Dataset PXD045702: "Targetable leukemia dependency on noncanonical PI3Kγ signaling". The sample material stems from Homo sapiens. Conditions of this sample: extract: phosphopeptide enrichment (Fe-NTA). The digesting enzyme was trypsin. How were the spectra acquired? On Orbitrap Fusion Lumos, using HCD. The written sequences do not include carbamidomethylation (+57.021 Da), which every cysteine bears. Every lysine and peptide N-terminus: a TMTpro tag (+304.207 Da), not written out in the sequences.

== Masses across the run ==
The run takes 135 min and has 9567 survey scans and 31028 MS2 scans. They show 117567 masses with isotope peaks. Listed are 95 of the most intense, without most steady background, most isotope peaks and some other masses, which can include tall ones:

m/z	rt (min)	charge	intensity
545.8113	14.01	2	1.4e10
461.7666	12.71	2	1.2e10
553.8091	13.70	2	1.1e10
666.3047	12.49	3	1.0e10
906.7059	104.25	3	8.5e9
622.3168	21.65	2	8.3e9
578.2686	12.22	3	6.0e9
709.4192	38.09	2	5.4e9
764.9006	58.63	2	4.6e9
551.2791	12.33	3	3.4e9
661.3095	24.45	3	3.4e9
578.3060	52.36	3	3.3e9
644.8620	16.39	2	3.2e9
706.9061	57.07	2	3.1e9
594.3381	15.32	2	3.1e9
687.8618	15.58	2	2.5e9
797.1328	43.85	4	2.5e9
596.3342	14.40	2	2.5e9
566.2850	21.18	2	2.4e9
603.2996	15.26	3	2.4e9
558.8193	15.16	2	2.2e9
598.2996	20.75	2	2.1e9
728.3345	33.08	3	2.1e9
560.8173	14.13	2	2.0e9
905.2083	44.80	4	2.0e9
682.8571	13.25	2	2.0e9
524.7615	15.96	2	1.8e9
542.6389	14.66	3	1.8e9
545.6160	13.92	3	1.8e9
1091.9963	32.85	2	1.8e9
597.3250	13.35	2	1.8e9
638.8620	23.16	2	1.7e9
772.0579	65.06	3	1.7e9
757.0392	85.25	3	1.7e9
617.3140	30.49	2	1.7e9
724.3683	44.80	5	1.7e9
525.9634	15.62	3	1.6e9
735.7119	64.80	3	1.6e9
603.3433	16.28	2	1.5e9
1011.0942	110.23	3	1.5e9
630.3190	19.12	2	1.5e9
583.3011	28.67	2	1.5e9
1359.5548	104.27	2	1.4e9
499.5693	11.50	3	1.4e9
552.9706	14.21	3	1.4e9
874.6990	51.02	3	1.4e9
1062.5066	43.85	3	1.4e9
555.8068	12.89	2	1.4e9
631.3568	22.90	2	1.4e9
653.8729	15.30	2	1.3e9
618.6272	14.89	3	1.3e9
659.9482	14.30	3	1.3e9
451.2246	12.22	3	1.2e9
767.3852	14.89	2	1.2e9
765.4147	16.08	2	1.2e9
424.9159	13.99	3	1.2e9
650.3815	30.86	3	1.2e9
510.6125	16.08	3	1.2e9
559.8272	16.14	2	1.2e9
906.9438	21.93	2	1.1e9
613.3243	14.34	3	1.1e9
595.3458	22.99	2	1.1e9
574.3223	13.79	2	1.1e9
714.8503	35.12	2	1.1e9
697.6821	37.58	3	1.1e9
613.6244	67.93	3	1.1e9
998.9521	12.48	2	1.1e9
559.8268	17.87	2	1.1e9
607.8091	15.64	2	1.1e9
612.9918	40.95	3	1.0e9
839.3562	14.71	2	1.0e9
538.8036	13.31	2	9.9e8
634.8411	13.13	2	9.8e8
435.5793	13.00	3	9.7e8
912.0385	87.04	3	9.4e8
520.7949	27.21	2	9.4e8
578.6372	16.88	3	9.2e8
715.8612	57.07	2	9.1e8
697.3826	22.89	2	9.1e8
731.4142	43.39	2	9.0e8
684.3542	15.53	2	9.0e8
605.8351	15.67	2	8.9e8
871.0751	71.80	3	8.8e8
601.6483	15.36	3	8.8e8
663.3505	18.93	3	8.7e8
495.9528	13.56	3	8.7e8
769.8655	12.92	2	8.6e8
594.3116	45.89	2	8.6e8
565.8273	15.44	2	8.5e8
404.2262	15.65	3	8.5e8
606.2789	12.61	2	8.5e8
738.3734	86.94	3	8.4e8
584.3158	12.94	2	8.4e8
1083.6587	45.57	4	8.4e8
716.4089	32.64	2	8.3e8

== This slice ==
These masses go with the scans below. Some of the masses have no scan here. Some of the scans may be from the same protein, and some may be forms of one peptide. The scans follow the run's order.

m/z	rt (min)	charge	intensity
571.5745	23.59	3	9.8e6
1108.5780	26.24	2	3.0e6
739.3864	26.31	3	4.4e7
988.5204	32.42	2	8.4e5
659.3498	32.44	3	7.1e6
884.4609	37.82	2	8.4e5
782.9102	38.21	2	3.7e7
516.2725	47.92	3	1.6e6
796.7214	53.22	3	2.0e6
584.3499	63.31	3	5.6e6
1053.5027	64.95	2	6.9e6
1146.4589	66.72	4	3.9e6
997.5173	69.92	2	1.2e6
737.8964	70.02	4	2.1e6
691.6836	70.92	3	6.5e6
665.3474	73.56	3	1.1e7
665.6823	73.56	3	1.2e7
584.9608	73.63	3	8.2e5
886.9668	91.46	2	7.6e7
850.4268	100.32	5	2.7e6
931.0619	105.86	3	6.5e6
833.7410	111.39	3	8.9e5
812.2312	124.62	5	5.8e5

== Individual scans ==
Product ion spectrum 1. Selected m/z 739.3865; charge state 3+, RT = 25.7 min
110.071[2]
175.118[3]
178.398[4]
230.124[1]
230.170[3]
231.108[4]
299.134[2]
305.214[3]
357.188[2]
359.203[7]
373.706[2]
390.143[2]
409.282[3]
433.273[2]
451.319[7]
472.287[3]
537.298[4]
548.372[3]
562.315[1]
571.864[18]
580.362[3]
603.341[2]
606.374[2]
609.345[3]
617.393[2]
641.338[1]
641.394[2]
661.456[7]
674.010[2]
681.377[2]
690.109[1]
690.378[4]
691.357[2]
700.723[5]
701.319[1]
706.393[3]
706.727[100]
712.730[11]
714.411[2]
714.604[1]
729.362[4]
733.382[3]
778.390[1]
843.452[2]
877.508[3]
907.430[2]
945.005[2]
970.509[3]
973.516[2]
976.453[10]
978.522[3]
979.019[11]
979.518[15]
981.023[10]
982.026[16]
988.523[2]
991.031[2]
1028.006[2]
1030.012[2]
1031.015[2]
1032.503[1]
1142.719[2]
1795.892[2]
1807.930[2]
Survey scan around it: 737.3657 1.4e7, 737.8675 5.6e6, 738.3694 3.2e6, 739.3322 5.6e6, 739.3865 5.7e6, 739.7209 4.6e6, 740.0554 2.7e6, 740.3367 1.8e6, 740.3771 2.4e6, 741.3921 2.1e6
Leading candidate: QEESES(+79.97)PVERPLK, probability 0.99
Interpreted peaks: {"706.727": "p-98^3", "571.864": "y7^2", "976.453": "b6-98", "451.319": "y1", "661.456": "y3", "729.362": "b10-98^2", "305.214": "whole tag", "409.282": "y4^2", "733.382": "p-18^3", "433.273": "b1", "843.452": "y12-98^2", "691.357": "b3", "907.430": "b5", "606.374": "y8-98^2", "1142.719": "y7", "714.411": "y10-98^2", "778.390": "b4", "562.315": "b2"}

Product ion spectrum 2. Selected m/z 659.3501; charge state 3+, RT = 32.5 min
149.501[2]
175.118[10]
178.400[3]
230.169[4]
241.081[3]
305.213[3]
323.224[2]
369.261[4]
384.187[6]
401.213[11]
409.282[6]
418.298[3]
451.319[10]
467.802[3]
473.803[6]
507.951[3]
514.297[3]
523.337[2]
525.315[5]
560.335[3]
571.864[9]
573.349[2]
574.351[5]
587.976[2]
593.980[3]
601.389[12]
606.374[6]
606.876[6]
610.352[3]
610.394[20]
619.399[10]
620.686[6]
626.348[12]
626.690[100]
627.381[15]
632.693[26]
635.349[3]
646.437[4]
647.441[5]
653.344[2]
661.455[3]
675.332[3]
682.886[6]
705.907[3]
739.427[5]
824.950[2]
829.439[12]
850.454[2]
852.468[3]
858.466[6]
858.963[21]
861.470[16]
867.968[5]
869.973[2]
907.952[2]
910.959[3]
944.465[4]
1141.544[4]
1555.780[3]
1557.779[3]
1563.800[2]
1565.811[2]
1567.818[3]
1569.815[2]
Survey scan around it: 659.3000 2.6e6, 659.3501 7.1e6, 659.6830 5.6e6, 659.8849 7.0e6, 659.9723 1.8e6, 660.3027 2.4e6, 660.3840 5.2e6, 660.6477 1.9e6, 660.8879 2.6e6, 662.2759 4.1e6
Leading candidate: KQS(+79.97)DSDLIPER, probability 0.99
Interpreted peaks: {"626.690": "p-98^3", "627.381": "y5", "626.348": "b6-98^2", "829.439": "y7", "401.213": "y3", "175.118": "y1", "682.886": "b7-98^2", "384.187": "y3-17", "739.427": "b8-98^2", "525.315": "b4-98^2", "369.261": "b1^2", "944.465": "y8", "1141.544": "y10-98", "675.332": "b6^2", "305.213": "whole tag", "467.802": "b3-98^2", "610.352": "y5-17", "514.297": "y4", "852.468": "b10-98^2", "653.344": "p-18^3"}

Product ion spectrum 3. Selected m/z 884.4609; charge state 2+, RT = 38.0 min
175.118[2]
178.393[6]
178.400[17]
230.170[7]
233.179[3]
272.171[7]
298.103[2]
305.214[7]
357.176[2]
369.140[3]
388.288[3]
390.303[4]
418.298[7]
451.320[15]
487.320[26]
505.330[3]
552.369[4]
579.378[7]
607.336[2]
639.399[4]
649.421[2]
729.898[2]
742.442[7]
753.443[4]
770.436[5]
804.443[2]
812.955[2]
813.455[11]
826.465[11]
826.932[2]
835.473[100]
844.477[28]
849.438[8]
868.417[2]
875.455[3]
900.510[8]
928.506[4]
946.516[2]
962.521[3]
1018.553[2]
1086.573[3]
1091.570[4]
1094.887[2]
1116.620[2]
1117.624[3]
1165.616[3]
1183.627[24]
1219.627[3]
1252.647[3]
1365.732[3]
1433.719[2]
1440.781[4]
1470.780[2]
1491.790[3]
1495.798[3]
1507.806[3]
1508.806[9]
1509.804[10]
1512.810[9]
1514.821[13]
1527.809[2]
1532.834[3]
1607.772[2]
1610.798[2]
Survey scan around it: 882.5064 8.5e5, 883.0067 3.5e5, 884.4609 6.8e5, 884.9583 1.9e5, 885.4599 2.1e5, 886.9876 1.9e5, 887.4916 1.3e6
Leading candidate: LS(+79.97)PGESAYQK, probability 0.99
Interpreted peaks: {"835.473": "p-98^2", "487.320": "b2-98", "1183.627": "y8", "451.320": "y1", "900.510": "y5", "742.442": "y3", "305.214": "whole tag", "418.298": "b1", "579.378": "y2", "770.436": "b5-98", "1091.570": "b8-98", "390.303": "a1", "928.506": "b7-98", "1219.627": "b9-98", "1086.573": "y7", "1165.616": "y8-18", "875.455": "p-18^2", "1252.647": "y9-98", "868.417": "b5"}

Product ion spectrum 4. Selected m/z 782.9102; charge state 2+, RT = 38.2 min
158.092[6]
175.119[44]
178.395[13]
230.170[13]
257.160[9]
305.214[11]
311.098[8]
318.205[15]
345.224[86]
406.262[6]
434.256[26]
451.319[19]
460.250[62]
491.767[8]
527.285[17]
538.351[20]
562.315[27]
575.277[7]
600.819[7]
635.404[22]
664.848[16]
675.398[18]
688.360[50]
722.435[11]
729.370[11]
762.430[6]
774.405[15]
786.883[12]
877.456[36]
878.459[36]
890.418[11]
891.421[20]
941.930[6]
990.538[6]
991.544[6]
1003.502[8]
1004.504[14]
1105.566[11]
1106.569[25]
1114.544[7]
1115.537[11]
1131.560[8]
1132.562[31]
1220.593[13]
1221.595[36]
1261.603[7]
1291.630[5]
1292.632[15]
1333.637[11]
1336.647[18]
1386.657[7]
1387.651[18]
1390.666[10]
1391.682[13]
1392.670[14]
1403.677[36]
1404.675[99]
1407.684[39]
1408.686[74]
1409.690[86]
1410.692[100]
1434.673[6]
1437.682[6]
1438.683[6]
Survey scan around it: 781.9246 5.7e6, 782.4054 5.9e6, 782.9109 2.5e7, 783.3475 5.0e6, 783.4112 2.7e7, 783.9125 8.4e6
Leading candidate: EQISDIDDAVR, probability 0.99
Interpreted peaks: {"345.224": "y3", "460.250": "y4", "688.360": "y6", "175.119": "y1", "877.456": "b5", "878.459": "b5 13C", "562.315": "b2", "434.256": "b1", "675.398": "b3", "1220.593": "b8", "890.418": "y8", "1105.566": "b7", "305.214": "whole tag", "257.160": "y2-17", "1131.560": "y10", "1003.502": "y9", "575.277": "y5", "1114.544": "y10-17", "762.430": "b4", "406.262": "a1", "991.544": "b6 13C", "158.092": "y1-17", "990.538": "b6", "1291.630": "b9"}

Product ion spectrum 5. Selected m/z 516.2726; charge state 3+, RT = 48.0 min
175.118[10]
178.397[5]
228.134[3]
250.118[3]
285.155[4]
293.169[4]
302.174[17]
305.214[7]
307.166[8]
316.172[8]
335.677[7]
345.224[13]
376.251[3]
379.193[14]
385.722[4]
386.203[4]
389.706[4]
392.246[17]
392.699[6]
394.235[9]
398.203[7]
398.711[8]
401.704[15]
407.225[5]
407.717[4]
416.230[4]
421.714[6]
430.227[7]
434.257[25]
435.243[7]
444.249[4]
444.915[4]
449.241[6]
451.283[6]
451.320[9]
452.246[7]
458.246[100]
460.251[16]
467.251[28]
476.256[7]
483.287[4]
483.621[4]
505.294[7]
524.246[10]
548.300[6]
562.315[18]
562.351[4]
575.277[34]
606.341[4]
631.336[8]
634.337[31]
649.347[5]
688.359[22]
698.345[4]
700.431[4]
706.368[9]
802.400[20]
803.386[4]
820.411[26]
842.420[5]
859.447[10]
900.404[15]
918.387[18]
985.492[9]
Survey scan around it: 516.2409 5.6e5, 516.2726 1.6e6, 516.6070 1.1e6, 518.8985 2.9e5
Against scan 4, the neutral mass is about 18.01 Da lighter. The peaks in common include scan 4's b1, b2, y1, y3, y4, y5 and y6. Moved by the same mass: that scan's b5 to 859.447, y9 to 985.492.
Leading candidate: EQIS(-18.01)DIDDAVR, probability 0.85; none of these, probability 0.15
Interpreted peaks: {"575.277": "y5", "434.257": "b1", "688.359": "y6", "562.315": "b2", "460.251": "y4", "345.224": "y3", "175.118": "y1", "859.447": "b5", "985.492": "y9", "305.214": "whole tag", "335.677": "y6-18^2", "842.420": "b5-17", "803.386": "y7"}

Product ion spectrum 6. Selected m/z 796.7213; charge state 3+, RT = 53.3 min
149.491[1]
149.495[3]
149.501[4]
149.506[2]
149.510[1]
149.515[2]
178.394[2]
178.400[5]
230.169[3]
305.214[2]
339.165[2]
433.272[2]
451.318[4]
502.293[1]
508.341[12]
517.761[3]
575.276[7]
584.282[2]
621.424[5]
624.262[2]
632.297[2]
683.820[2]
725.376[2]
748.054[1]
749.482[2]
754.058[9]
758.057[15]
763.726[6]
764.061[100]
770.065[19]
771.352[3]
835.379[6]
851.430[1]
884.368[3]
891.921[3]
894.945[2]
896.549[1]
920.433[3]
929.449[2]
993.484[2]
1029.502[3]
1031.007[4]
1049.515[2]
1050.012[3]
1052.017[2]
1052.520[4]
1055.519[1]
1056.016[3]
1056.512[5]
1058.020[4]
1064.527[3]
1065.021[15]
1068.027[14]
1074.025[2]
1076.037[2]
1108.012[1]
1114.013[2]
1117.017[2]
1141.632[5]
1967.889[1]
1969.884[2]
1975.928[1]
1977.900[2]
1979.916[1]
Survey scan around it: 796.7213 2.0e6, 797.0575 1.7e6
Leading candidate: QS(+79.97)SSSRDDNMFQIGK, probability 0.90; QSS(+79.97)SSRDDNMFQIGK, probability 0.05
Positional isomers that this scan does not fully resolve.
Interpreted peaks (top candidate): {"764.061": "p-98^3", "508.341": "y2", "575.276": "b8-98^2", "835.379": "b12-98^2", "621.424": "y3", "1141.632": "y7", "451.318": "y1", "891.921": "b13-98^2", "884.368": "b12^2", "771.352": "b11-98^2", "920.433": "b14-98^2", "517.761": "b7-98^2", "929.449": "y14-98^2", "433.272": "b1", "305.214": "whole tag", "749.482": "y4", "632.297": "b9-98^2", "624.262": "b8^2", "894.945": "y13^2", "502.293": "b2-98", "896.549": "y5", "851.430": "y12^2"}

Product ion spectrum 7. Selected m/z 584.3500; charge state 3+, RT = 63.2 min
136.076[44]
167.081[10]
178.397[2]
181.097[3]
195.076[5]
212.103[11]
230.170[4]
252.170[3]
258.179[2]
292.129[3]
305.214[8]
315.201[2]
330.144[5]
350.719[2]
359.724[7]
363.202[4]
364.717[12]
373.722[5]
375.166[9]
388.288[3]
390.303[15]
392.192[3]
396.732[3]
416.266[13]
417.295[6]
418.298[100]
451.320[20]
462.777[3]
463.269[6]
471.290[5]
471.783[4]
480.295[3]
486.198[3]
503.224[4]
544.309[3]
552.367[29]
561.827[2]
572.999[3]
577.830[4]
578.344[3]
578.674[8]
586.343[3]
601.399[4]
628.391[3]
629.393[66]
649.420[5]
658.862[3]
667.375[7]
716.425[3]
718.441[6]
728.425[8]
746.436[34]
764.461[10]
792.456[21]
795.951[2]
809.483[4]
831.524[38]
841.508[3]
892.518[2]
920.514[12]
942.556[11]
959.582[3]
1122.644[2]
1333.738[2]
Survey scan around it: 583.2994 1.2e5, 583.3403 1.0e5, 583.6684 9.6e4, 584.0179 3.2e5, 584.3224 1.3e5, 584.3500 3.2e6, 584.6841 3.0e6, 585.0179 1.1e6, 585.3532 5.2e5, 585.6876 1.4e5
Leading candidate: not identified

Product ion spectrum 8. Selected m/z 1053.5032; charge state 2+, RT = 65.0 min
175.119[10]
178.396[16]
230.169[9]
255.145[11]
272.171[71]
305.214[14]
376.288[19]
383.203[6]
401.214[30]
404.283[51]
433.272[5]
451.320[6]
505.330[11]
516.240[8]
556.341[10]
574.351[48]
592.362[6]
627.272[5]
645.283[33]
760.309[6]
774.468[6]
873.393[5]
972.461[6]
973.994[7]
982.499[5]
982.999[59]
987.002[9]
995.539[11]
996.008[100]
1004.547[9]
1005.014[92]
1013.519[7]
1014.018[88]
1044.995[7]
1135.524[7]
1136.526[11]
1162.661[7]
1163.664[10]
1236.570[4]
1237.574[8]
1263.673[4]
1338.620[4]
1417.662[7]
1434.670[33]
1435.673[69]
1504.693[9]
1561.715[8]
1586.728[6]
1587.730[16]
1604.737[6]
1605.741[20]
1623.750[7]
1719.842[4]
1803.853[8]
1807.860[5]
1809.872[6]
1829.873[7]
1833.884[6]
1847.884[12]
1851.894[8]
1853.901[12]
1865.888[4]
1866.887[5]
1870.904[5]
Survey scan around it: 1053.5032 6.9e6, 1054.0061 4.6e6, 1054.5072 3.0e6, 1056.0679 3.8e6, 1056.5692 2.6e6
Leading candidate: VTS(+79.97)PTTYVLDEDEPR, probability 0.98
Interpreted peaks: {"272.171": "y2", "404.283": "b1", "574.351": "b3-98", "1434.670": "y12", "645.283": "y5", "401.214": "y3", "376.288": "a1", "305.214": "whole tag", "255.145": "y2-17", "505.330": "b2", "175.119": "y1", "516.240": "y4", "1044.995": "p-17^2", "1135.524": "y9", "972.461": "y8", "1604.737": "y14-98", "383.203": "y3-18", "760.309": "y6", "873.393": "y7", "627.272": "y5-18", "1236.570": "y10"}

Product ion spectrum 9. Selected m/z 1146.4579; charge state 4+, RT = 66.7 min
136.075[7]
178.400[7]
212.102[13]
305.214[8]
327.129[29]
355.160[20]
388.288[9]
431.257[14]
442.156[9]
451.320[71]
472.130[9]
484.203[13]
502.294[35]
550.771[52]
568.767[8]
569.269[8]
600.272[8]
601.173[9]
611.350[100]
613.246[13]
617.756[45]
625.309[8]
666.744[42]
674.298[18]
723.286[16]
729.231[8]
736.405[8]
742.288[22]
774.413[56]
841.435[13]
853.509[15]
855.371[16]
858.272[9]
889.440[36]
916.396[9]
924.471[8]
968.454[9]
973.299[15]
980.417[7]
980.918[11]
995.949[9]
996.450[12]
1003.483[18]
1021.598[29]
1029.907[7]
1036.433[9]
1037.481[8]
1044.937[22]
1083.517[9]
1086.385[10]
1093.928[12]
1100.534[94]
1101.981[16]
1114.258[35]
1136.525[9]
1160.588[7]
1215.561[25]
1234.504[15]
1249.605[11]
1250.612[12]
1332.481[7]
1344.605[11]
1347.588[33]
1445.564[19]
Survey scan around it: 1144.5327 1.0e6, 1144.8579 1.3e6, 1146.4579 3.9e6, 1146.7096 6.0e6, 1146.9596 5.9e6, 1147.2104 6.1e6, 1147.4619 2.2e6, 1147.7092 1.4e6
Leading candidate: GS(+79.97)APHS(+79.97)ESDLPEQEEEILGS(+79.97)DDDEQEDPNDYCK, probability 0.70; GS(+79.97)APHSES(+79.97)DLPEQEEEILGS(+79.97)DDDEQEDPNDYCK, probability 0.25
Positional isomers that this scan does not fully resolve.
Interpreted peaks (top candidate): {"611.350": "y2", "1100.534": "y6", "451.320": "y1", "774.413": "y3", "550.771": "y6^2", "617.756": "b9-98^2", "666.744": "b9^2", "889.440": "y4", "502.294": "b3-98", "1347.588": "b10-98", "327.129": "int DPN", "1215.561": "y7", "742.288": "int PEQEEE", "1044.937": "b16-98^2", "355.160": "int PEQ", "1445.564": "b10", "1003.483": "y5", "674.298": "b10-98^2", "723.286": "b10^2", "1234.504": "b9-98", "431.257": "b2-98", "484.203": "int PEQE", "212.102": "int PN", "613.246": "int PEQEE", "1093.928": "b16^2", "980.918": "b15-98^2 13C", "1344.605": "y8", "442.156": "int DPND", "1083.517": "y6-17", "305.214": "whole tag", "600.272": "b3", "736.405": "b5-98", "136.075": "imm Y", "980.417": "b15-98^2", "1332.481": "b9"}

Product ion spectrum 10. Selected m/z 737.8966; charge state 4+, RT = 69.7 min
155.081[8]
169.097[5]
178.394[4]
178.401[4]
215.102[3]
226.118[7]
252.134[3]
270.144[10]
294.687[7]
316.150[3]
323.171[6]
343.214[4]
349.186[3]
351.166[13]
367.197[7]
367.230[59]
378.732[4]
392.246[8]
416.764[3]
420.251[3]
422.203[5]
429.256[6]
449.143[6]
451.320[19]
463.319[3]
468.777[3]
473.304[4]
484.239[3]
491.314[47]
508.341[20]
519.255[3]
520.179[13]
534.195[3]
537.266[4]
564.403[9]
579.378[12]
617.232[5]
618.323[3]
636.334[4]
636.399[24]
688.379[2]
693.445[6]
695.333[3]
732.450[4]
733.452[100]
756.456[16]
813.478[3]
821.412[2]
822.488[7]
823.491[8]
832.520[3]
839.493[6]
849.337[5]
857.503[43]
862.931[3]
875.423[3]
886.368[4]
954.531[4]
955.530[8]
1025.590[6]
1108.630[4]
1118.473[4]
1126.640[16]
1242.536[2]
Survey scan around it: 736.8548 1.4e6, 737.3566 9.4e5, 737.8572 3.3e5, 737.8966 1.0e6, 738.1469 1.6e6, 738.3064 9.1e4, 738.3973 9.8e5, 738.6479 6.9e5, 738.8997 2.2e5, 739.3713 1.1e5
Leading candidate: SVPPATPATPTS(+79.97)PATVDAAVPGAGK, probability 0.80; SVPPATPATPTSPAT(+79.97)VDAAVPGAGK, probability 0.10; SVPPATPATPT(+79.97)SPATVDAAVPGAGK, probability 0.10
Positional isomers that this scan does not fully resolve.
Interpreted peaks (top candidate): {"733.452": "y5", "367.230": "y5^2", "491.314": "b2", "857.503": "b6", "636.399": "y4", "508.341": "y2", "451.320": "y1", "1126.640": "b9", "756.456": "b5", "579.378": "y3", "270.144": "int PAT", "155.081": "int PG", "392.246": "b1", "226.118": "int PGA", "367.197": "int PPAT", "839.493": "b6-18", "1025.590": "b8", "169.097": "int PA", "473.304": "b2-18", "1108.630": "b9-18", "534.195": "int PTS(+79.97)PA", "463.319": "a2", "832.520": "y6", "252.134": "int PAT-18", "416.764": "y6^2", "484.239": "int PATVD", "316.150": "int TVD", "215.102": "int VD"}

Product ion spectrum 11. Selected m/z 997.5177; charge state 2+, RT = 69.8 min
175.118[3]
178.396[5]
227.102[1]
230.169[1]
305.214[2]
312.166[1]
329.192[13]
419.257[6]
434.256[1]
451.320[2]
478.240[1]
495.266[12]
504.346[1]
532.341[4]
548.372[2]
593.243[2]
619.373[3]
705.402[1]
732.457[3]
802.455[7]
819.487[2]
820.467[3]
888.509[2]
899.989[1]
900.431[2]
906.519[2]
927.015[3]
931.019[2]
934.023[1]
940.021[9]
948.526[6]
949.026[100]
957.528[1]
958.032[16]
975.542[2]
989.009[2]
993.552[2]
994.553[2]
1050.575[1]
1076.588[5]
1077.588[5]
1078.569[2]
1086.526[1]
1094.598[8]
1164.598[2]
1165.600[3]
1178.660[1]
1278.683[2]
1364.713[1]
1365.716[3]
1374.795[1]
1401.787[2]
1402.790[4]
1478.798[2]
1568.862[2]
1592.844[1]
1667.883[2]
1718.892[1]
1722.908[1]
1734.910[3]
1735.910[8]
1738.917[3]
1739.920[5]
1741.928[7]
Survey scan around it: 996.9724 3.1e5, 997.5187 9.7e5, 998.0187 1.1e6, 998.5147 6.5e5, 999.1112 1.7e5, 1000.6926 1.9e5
Leading candidate: NLSLSSSTPPLPS(+79.97)PGR, probability 0.99
Interpreted peaks: {"329.192": "y3", "495.266": "y5-98", "1094.598": "b8", "802.455": "b5-17", "948.526": "p-98^2", "419.257": "b1", "1077.588": "b8-18 13C", "1076.588": "b8-18", "532.341": "b2", "175.118": "y1", "619.373": "b3", "732.457": "b4", "900.431": "y8", "989.009": "p-17^2", "1164.598": "y12-98", "305.214": "whole tag", "994.553": "b7 13C", "593.243": "y5", "1401.787": "b11", "993.552": "b7", "888.509": "b6-18", "819.487": "b5", "975.542": "b7-18", "906.519": "b6", "1364.713": "y14-98", "504.346": "a2", "705.402": "y7-98", "312.166": "y3-17"}

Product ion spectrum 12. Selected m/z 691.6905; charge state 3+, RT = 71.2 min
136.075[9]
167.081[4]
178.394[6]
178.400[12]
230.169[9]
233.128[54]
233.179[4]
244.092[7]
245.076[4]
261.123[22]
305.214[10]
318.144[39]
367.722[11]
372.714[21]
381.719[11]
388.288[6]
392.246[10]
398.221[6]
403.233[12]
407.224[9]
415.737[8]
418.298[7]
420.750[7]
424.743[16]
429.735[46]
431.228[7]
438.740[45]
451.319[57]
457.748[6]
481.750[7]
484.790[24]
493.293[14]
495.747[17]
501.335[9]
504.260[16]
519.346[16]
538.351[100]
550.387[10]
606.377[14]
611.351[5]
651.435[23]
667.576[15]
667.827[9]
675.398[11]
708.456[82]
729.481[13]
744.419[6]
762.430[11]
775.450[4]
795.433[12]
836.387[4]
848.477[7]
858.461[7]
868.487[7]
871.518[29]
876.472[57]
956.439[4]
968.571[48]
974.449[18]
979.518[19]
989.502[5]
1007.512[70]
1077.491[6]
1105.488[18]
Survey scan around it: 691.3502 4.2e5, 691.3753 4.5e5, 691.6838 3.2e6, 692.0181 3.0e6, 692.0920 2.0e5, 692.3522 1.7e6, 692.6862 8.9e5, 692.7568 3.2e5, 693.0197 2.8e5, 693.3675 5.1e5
Leading candidate: STLS(+79.97)SNMPYGLSK, probability 0.80; STLSS(+79.97)NMPYGLSK, probability 0.15
Positional isomers that this scan does not fully resolve.
Interpreted peaks (top candidate): {"538.351": "y2", "708.456": "y4", "1007.512": "b7-98", "876.472": "b6-98", "451.319": "y1", "233.128": "int PY-28", "968.571": "y6", "318.144": "int PYG", "871.518": "y5", "484.790": "y6^2", "651.435": "y3", "261.123": "int PY", "974.449": "b6", "1105.488": "b7", "606.377": "b3", "493.293": "b2", "762.430": "b5-98", "675.398": "b4-98", "392.246": "b1", "305.214": "whole tag", "136.075": "imm Y", "431.228": "int PYGL", "1077.491": "a7", "956.439": "b6-18"}

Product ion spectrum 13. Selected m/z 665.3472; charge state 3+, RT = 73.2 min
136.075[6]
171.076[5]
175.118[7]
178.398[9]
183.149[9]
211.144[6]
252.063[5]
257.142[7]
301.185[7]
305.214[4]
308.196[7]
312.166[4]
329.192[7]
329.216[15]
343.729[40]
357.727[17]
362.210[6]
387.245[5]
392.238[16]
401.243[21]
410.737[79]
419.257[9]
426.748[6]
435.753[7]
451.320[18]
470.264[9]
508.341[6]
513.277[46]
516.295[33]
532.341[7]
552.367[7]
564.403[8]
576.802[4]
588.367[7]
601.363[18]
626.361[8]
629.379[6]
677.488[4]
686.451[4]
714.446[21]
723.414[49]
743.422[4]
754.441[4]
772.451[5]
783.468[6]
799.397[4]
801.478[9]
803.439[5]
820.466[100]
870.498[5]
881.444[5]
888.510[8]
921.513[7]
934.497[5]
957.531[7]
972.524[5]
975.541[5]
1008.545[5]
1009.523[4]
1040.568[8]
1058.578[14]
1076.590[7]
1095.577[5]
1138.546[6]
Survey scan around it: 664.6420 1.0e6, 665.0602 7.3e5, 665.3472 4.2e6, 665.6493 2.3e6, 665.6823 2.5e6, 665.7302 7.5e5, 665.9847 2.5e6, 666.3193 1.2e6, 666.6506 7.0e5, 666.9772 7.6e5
Same neutral mass as scan 11, in a different charge state, but 3 min later. A modification may sit on another residue here, which would move the fragments between the two sites. Shared peaks include scan 11's b1, b2, y1 and y3.
Leading candidate: NLS(+79.97)LSSSTPPLPSPGR, probability 0.99
Interpreted peaks: {"820.466": "y8", "410.737": "y8^2", "723.414": "y7", "513.277": "y5", "714.446": "b4-98", "601.363": "b3-98", "801.478": "b5-98", "183.149": "int PL-28", "419.257": "b1", "626.361": "y6", "888.510": "b6-98", "1076.590": "b8-98", "308.196": "int PPL", "921.513": "y9", "329.192": "y3", "532.341": "b2", "257.142": "y5^2", "175.118": "y1", "362.210": "y7^2", "211.144": "int PL", "803.439": "y8-17", "1095.577": "y11", "881.444": "b5-18", "1008.545": "y10", "975.541": "b7-98", "305.214": "whole tag", "312.166": "y3-17"}

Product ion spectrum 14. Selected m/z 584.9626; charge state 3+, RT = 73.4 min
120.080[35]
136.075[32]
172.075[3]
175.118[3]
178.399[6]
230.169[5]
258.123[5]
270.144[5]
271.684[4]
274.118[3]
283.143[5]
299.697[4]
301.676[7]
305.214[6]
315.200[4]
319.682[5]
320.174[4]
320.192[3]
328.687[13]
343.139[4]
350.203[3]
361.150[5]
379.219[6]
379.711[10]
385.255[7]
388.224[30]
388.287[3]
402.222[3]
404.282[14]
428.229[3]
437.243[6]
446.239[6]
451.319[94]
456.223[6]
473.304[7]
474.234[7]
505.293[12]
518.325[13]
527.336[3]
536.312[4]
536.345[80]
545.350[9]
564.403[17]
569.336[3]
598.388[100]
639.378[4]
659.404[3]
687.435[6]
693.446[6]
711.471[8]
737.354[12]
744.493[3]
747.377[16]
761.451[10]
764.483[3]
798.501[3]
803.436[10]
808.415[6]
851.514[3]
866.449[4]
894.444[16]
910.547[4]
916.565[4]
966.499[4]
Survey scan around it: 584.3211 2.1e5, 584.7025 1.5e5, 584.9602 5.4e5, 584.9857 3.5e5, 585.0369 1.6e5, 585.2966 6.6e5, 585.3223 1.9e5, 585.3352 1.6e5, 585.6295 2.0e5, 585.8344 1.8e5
Leading candidate: VNCS(+79.97)FYFK, probability 0.98
Interpreted peaks: {"598.388": "y2", "451.319": "y1", "120.080": "imm F", "136.075": "imm Y", "747.377": "b4-98", "894.444": "b5-98", "404.282": "b1", "518.325": "b2", "761.451": "y3", "305.214": "whole tag", "299.697": "y2^2"}

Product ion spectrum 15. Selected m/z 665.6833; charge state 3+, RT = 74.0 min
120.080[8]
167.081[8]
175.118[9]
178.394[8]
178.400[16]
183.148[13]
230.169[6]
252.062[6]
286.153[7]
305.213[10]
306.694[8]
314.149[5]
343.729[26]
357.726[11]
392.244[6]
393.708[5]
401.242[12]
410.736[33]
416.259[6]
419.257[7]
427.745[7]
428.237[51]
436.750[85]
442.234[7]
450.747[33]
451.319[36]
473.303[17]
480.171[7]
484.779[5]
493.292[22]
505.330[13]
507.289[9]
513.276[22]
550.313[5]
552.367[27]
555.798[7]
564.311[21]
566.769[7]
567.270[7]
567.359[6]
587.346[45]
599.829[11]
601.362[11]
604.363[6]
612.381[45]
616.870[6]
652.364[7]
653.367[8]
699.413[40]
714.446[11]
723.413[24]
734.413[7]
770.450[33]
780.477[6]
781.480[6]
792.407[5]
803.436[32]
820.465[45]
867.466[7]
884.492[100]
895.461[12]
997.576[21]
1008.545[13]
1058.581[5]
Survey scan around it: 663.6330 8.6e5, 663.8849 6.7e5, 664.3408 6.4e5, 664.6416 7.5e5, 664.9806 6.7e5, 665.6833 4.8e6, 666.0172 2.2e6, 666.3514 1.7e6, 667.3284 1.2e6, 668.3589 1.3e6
Leading candidate: NLS(+79.97)LSSSTPPLPSPGR as its M+1 isotope, probability 0.90
Interpreted peaks: {"820.465": "y8", "410.736": "y8^2", "803.436": "y8-17", "723.413": "y7", "513.276": "y5", "1008.545": "y10", "714.446": "b4-98", "601.362": "b3-98", "305.213": "whole tag", "175.118": "y1", "419.257": "b1"}
Probable second peptide in the scan: PANFS(+79.97)PINASPVIQR [z=3] - y3 416.259, b2 473.303, b3 587.346, y5 612.381, y6 699.413, b4 734.413, y7 770.450, y8 884.492, y9 997.576

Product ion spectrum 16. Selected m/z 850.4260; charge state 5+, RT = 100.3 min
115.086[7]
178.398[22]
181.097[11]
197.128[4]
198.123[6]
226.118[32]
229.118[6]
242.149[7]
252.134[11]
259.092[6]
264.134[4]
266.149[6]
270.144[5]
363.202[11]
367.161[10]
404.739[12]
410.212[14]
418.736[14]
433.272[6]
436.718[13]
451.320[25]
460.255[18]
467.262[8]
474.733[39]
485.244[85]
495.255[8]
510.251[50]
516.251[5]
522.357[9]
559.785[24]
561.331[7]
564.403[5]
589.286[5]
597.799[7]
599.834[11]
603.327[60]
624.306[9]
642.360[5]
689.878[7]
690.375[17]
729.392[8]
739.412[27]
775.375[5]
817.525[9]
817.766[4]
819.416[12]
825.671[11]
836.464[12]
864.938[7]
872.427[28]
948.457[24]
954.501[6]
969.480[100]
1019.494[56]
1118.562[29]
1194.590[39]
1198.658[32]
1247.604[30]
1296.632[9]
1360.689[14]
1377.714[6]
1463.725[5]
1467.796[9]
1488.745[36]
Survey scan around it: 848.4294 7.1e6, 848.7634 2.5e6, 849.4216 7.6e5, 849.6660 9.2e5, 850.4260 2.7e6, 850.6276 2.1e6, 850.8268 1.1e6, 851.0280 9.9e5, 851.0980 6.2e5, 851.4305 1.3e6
Leading candidate: QQEEEAVELQPPPPAPLS(+79.97)PPPPAPTAPQPPGDPLMSR as its M+1 isotope, probability 0.90
Interpreted peaks: {"969.480": "y9", "485.244": "y9^2", "603.327": "y5", "1019.494": "b6", "1194.590": "y11", "1488.745": "b10", "226.118": "int QP", "1247.604": "b8", "1118.562": "b7", "872.427": "y8", "948.457": "b5", "460.255": "int PPPPA", "690.375": "b3", "1360.689": "b9", "436.718": "y8^2", "819.416": "b4", "252.134": "int PPG", "363.202": "int PPPA", "367.161": "int PPGD", "624.306": "y12-18^2", "495.255": "int PTAPQ", "864.938": "y17^2", "561.331": "b2", "242.149": "int LQ", "597.799": "y11^2", "229.118": "int VE", "433.272": "b1", "198.123": "int QP-28", "259.092": "int EE", "266.149": "int PPA", "270.144": "int APT", "589.286": "y11-17^2", "775.375": "y7", "1463.725": "y14"}

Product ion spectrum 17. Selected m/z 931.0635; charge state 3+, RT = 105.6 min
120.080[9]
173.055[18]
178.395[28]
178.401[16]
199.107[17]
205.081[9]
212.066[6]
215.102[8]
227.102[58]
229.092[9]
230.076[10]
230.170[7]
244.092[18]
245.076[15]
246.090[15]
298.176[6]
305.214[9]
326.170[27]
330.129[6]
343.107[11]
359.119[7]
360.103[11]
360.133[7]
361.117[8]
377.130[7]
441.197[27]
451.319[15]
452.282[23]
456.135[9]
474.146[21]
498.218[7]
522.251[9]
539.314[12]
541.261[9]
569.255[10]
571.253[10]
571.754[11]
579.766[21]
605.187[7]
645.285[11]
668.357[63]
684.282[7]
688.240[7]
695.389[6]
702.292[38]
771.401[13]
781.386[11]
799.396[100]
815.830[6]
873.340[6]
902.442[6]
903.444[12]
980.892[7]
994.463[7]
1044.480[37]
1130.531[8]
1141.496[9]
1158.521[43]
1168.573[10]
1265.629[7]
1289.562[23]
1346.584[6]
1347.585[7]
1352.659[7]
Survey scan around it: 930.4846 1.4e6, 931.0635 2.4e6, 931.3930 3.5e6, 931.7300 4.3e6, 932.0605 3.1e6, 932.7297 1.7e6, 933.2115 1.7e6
Leading candidate: unidentified

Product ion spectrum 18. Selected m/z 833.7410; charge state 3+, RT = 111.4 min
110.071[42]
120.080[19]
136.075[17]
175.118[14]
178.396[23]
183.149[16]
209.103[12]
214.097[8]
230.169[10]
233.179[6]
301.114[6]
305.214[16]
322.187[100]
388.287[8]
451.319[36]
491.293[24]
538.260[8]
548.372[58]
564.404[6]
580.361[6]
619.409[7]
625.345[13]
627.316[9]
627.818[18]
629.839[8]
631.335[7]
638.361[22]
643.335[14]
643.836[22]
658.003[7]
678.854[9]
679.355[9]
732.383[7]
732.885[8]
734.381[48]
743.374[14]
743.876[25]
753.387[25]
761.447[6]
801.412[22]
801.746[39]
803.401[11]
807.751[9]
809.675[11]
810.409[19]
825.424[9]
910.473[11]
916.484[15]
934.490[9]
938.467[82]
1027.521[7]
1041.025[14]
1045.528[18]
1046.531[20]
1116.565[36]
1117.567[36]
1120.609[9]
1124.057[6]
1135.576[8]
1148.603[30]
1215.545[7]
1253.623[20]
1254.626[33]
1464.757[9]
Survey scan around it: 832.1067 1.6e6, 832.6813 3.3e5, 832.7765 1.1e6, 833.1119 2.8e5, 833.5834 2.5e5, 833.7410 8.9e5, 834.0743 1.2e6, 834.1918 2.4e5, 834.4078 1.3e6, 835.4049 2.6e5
Leading candidate: WFN(+0.98)GQPIHAELS(+79.97)PVTDFR, probability 0.90
Interpreted peaks: {"322.187": "y2", "938.467": "b5", "734.381": "y6", "110.071": "imm H", "1117.567": "y10-98 13C", "1116.565": "y10-98", "1148.603": "b7", "753.387": "b3", "491.293": "b1", "643.836": "b8^2 13C", "638.361": "b2", "1253.623": "y11-98", "1046.531": "y9-98 13C", "120.080": "imm F", "810.409": "b4", "1045.528": "y9-98", "305.214": "whole tag", "916.484": "y8-98", "175.118": "y1", "643.335": "b8^2", "743.374": "b10^2", "209.103": "int HA", "803.401": "y7-98", "910.473": "a5", "1120.609": "a7", "627.316": "y11-98^2", "679.355": "b9^2 13C", "678.854": "b9^2", "732.885": "y13-98^2 13C", "538.260": "y4", "732.383": "y13-98^2", "301.114": "int N(+0.98)GQ"}

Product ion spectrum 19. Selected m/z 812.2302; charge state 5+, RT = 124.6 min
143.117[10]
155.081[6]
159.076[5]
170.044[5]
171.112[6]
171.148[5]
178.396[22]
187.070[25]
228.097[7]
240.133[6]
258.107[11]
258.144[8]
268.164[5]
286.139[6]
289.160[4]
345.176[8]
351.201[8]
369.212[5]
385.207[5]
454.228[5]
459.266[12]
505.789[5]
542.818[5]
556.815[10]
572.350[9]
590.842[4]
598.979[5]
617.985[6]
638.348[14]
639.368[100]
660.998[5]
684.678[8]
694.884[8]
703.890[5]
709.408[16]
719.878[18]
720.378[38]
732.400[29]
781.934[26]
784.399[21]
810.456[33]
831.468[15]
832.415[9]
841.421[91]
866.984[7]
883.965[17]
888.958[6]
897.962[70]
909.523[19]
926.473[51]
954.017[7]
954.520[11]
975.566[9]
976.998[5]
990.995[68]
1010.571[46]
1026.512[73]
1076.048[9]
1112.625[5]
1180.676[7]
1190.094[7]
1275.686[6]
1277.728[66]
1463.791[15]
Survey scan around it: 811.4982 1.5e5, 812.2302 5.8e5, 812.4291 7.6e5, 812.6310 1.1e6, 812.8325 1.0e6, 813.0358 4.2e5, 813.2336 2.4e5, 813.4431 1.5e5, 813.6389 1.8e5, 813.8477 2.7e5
Leading candidate: ILTVEDHYYEGGIGEAVSSAVVGEPGITVTHLAVNR, probability 0.99
Interpreted peaks: {"639.368": "y12^2", "841.421": "b12^2", "1026.512": "b16^2", "897.962": "b13^2", "990.995": "b15^2", "1277.728": "y12", "926.473": "b14^2", "1010.571": "y9", "810.456": "y7", "732.400": "y14^2", "781.934": "y15^2", "187.070": "int EG", "784.399": "b10^2", "909.523": "y8", "719.878": "b9^2", "709.408": "y6", "1463.791": "y14", "831.468": "y16^2", "638.348": "b8^2", "459.266": "y4", "258.107": "int GEA", "954.520": "y19^2 13C", "143.117": "int GI-28", "556.815": "b7^2", "1076.048": "b17^2", "832.415": "b12-18^2", "975.566": "b6", "572.350": "y5", "345.176": "int AVSS", "694.884": "y13-18^2", "258.144": "int AVS", "1180.676": "y11", "954.017": "y19^2", "866.984": "y17^2", "888.958": "b13-18^2", "155.081": "int PG", "171.112": "int GI", "240.133": "int AVS-18", "1275.686": "b8", "286.139": "int VGE", "268.164": "int PGI", "369.212": "int PGIT", "505.789": "y9^2", "385.207": "int VVGE", "703.890": "y13^2", "1112.625": "b7", "159.076": "int SA", "289.160": "y2", "590.842": "y11^2"}

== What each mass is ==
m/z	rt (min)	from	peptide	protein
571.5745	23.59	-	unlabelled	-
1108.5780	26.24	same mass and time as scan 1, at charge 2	QEESES(+79.97)PVERPLK	SRPK1
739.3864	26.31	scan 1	QEESES(+79.97)PVERPLK	SRPK1
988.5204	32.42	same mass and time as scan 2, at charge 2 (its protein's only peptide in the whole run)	KQS(+79.97)DSDLIPER	TBC1D14 (rests on one peptide)
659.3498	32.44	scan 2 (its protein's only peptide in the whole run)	KQS(+79.97)DSDLIPER	TBC1D14 (rests on one peptide)
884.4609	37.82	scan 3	LS(+79.97)PGESAYQK	PPP1R18
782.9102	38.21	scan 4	EQISDIDDAVR	SUB1
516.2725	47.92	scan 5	EQIS(-18.01)DIDDAVR	SUB1
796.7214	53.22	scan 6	QS(+79.97)SSSRDDNMFQIGK (site uncertain)	SUB1
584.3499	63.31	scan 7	unlabelled	-
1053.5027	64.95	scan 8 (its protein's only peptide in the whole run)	VTS(+79.97)PTTYVLDEDEPR	AGTPBP1 (rests on one peptide)
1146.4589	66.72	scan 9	GS(+79.97)APHS(+79.97)ESDLPEQEEEILGS(+79.97)DDDEQEDPNDYCK (site uncertain)	SRPK1
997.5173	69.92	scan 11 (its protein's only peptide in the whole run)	NLSLSSSTPPLPS(+79.97)PGR	WIPF1 (rests on one peptide)
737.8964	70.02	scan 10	SVPPATPATPTS(+79.97)PATVDAAVPGAGK (site uncertain)	PPP1R18
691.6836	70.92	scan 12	STLS(+79.97)SNMPYGLSK (site uncertain)	ARID4A
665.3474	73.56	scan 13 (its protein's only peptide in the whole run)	NLS(+79.97)LSSSTPPLPSPGR	WIPF1 (rests on one peptide)
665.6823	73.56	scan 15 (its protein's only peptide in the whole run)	NLS(+79.97)LSSSTPPLPSPGR as its M+1 isotope	WIPF1 (rests on one peptide)
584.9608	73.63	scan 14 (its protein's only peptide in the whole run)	VNCS(+79.97)FYFK	U2AF1 (or a close relative) (rests on one peptide)
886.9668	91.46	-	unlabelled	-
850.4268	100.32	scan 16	QQEEEAVELQPPPPAPLS(+79.97)PPPPAPTAPQPPGDPLMSR as its M+1 isotope	PPP1R18
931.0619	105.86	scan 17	unlabelled	-
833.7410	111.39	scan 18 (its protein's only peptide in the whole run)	WFN(+0.98)GQPIHAELS(+79.97)PVTDFR	U2AF1 (rests on one peptide)
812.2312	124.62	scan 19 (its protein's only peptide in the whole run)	ILTVEDHYYEGGIGEAVSSAVVGEPGITVTHLAVNR	TKT (rests on one peptide)

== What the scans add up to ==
- Scans 1 and 9: 2 peptides of SRSF protein kinase 1 (SRPK1, Q96SB4). These scans cover residues 32-64 and 306-318 of its 655 residues.
- Scans 3, 10 and 16: 3 peptides of Phostensin (PPP1R18, Q6NYC8). These scans cover residues 223-232, 415-451 and 479-503 of its 613 residues.
- Scans 4, 5 and 6: 2 peptides of Activated RNA polymerase II transcriptional coactivator p15 (SUB1, P53999). These scans cover residues 54-68 and 115-125 of its 127 residues.
- Scans 14 and 18: 2 peptides of Splicing factor U2AF 35 kDa subunit (U2AF1, Q01081). These scans cover residues 16-23 and 134-151 of its 240 residues. 1 of the peptides could also come from a close relative.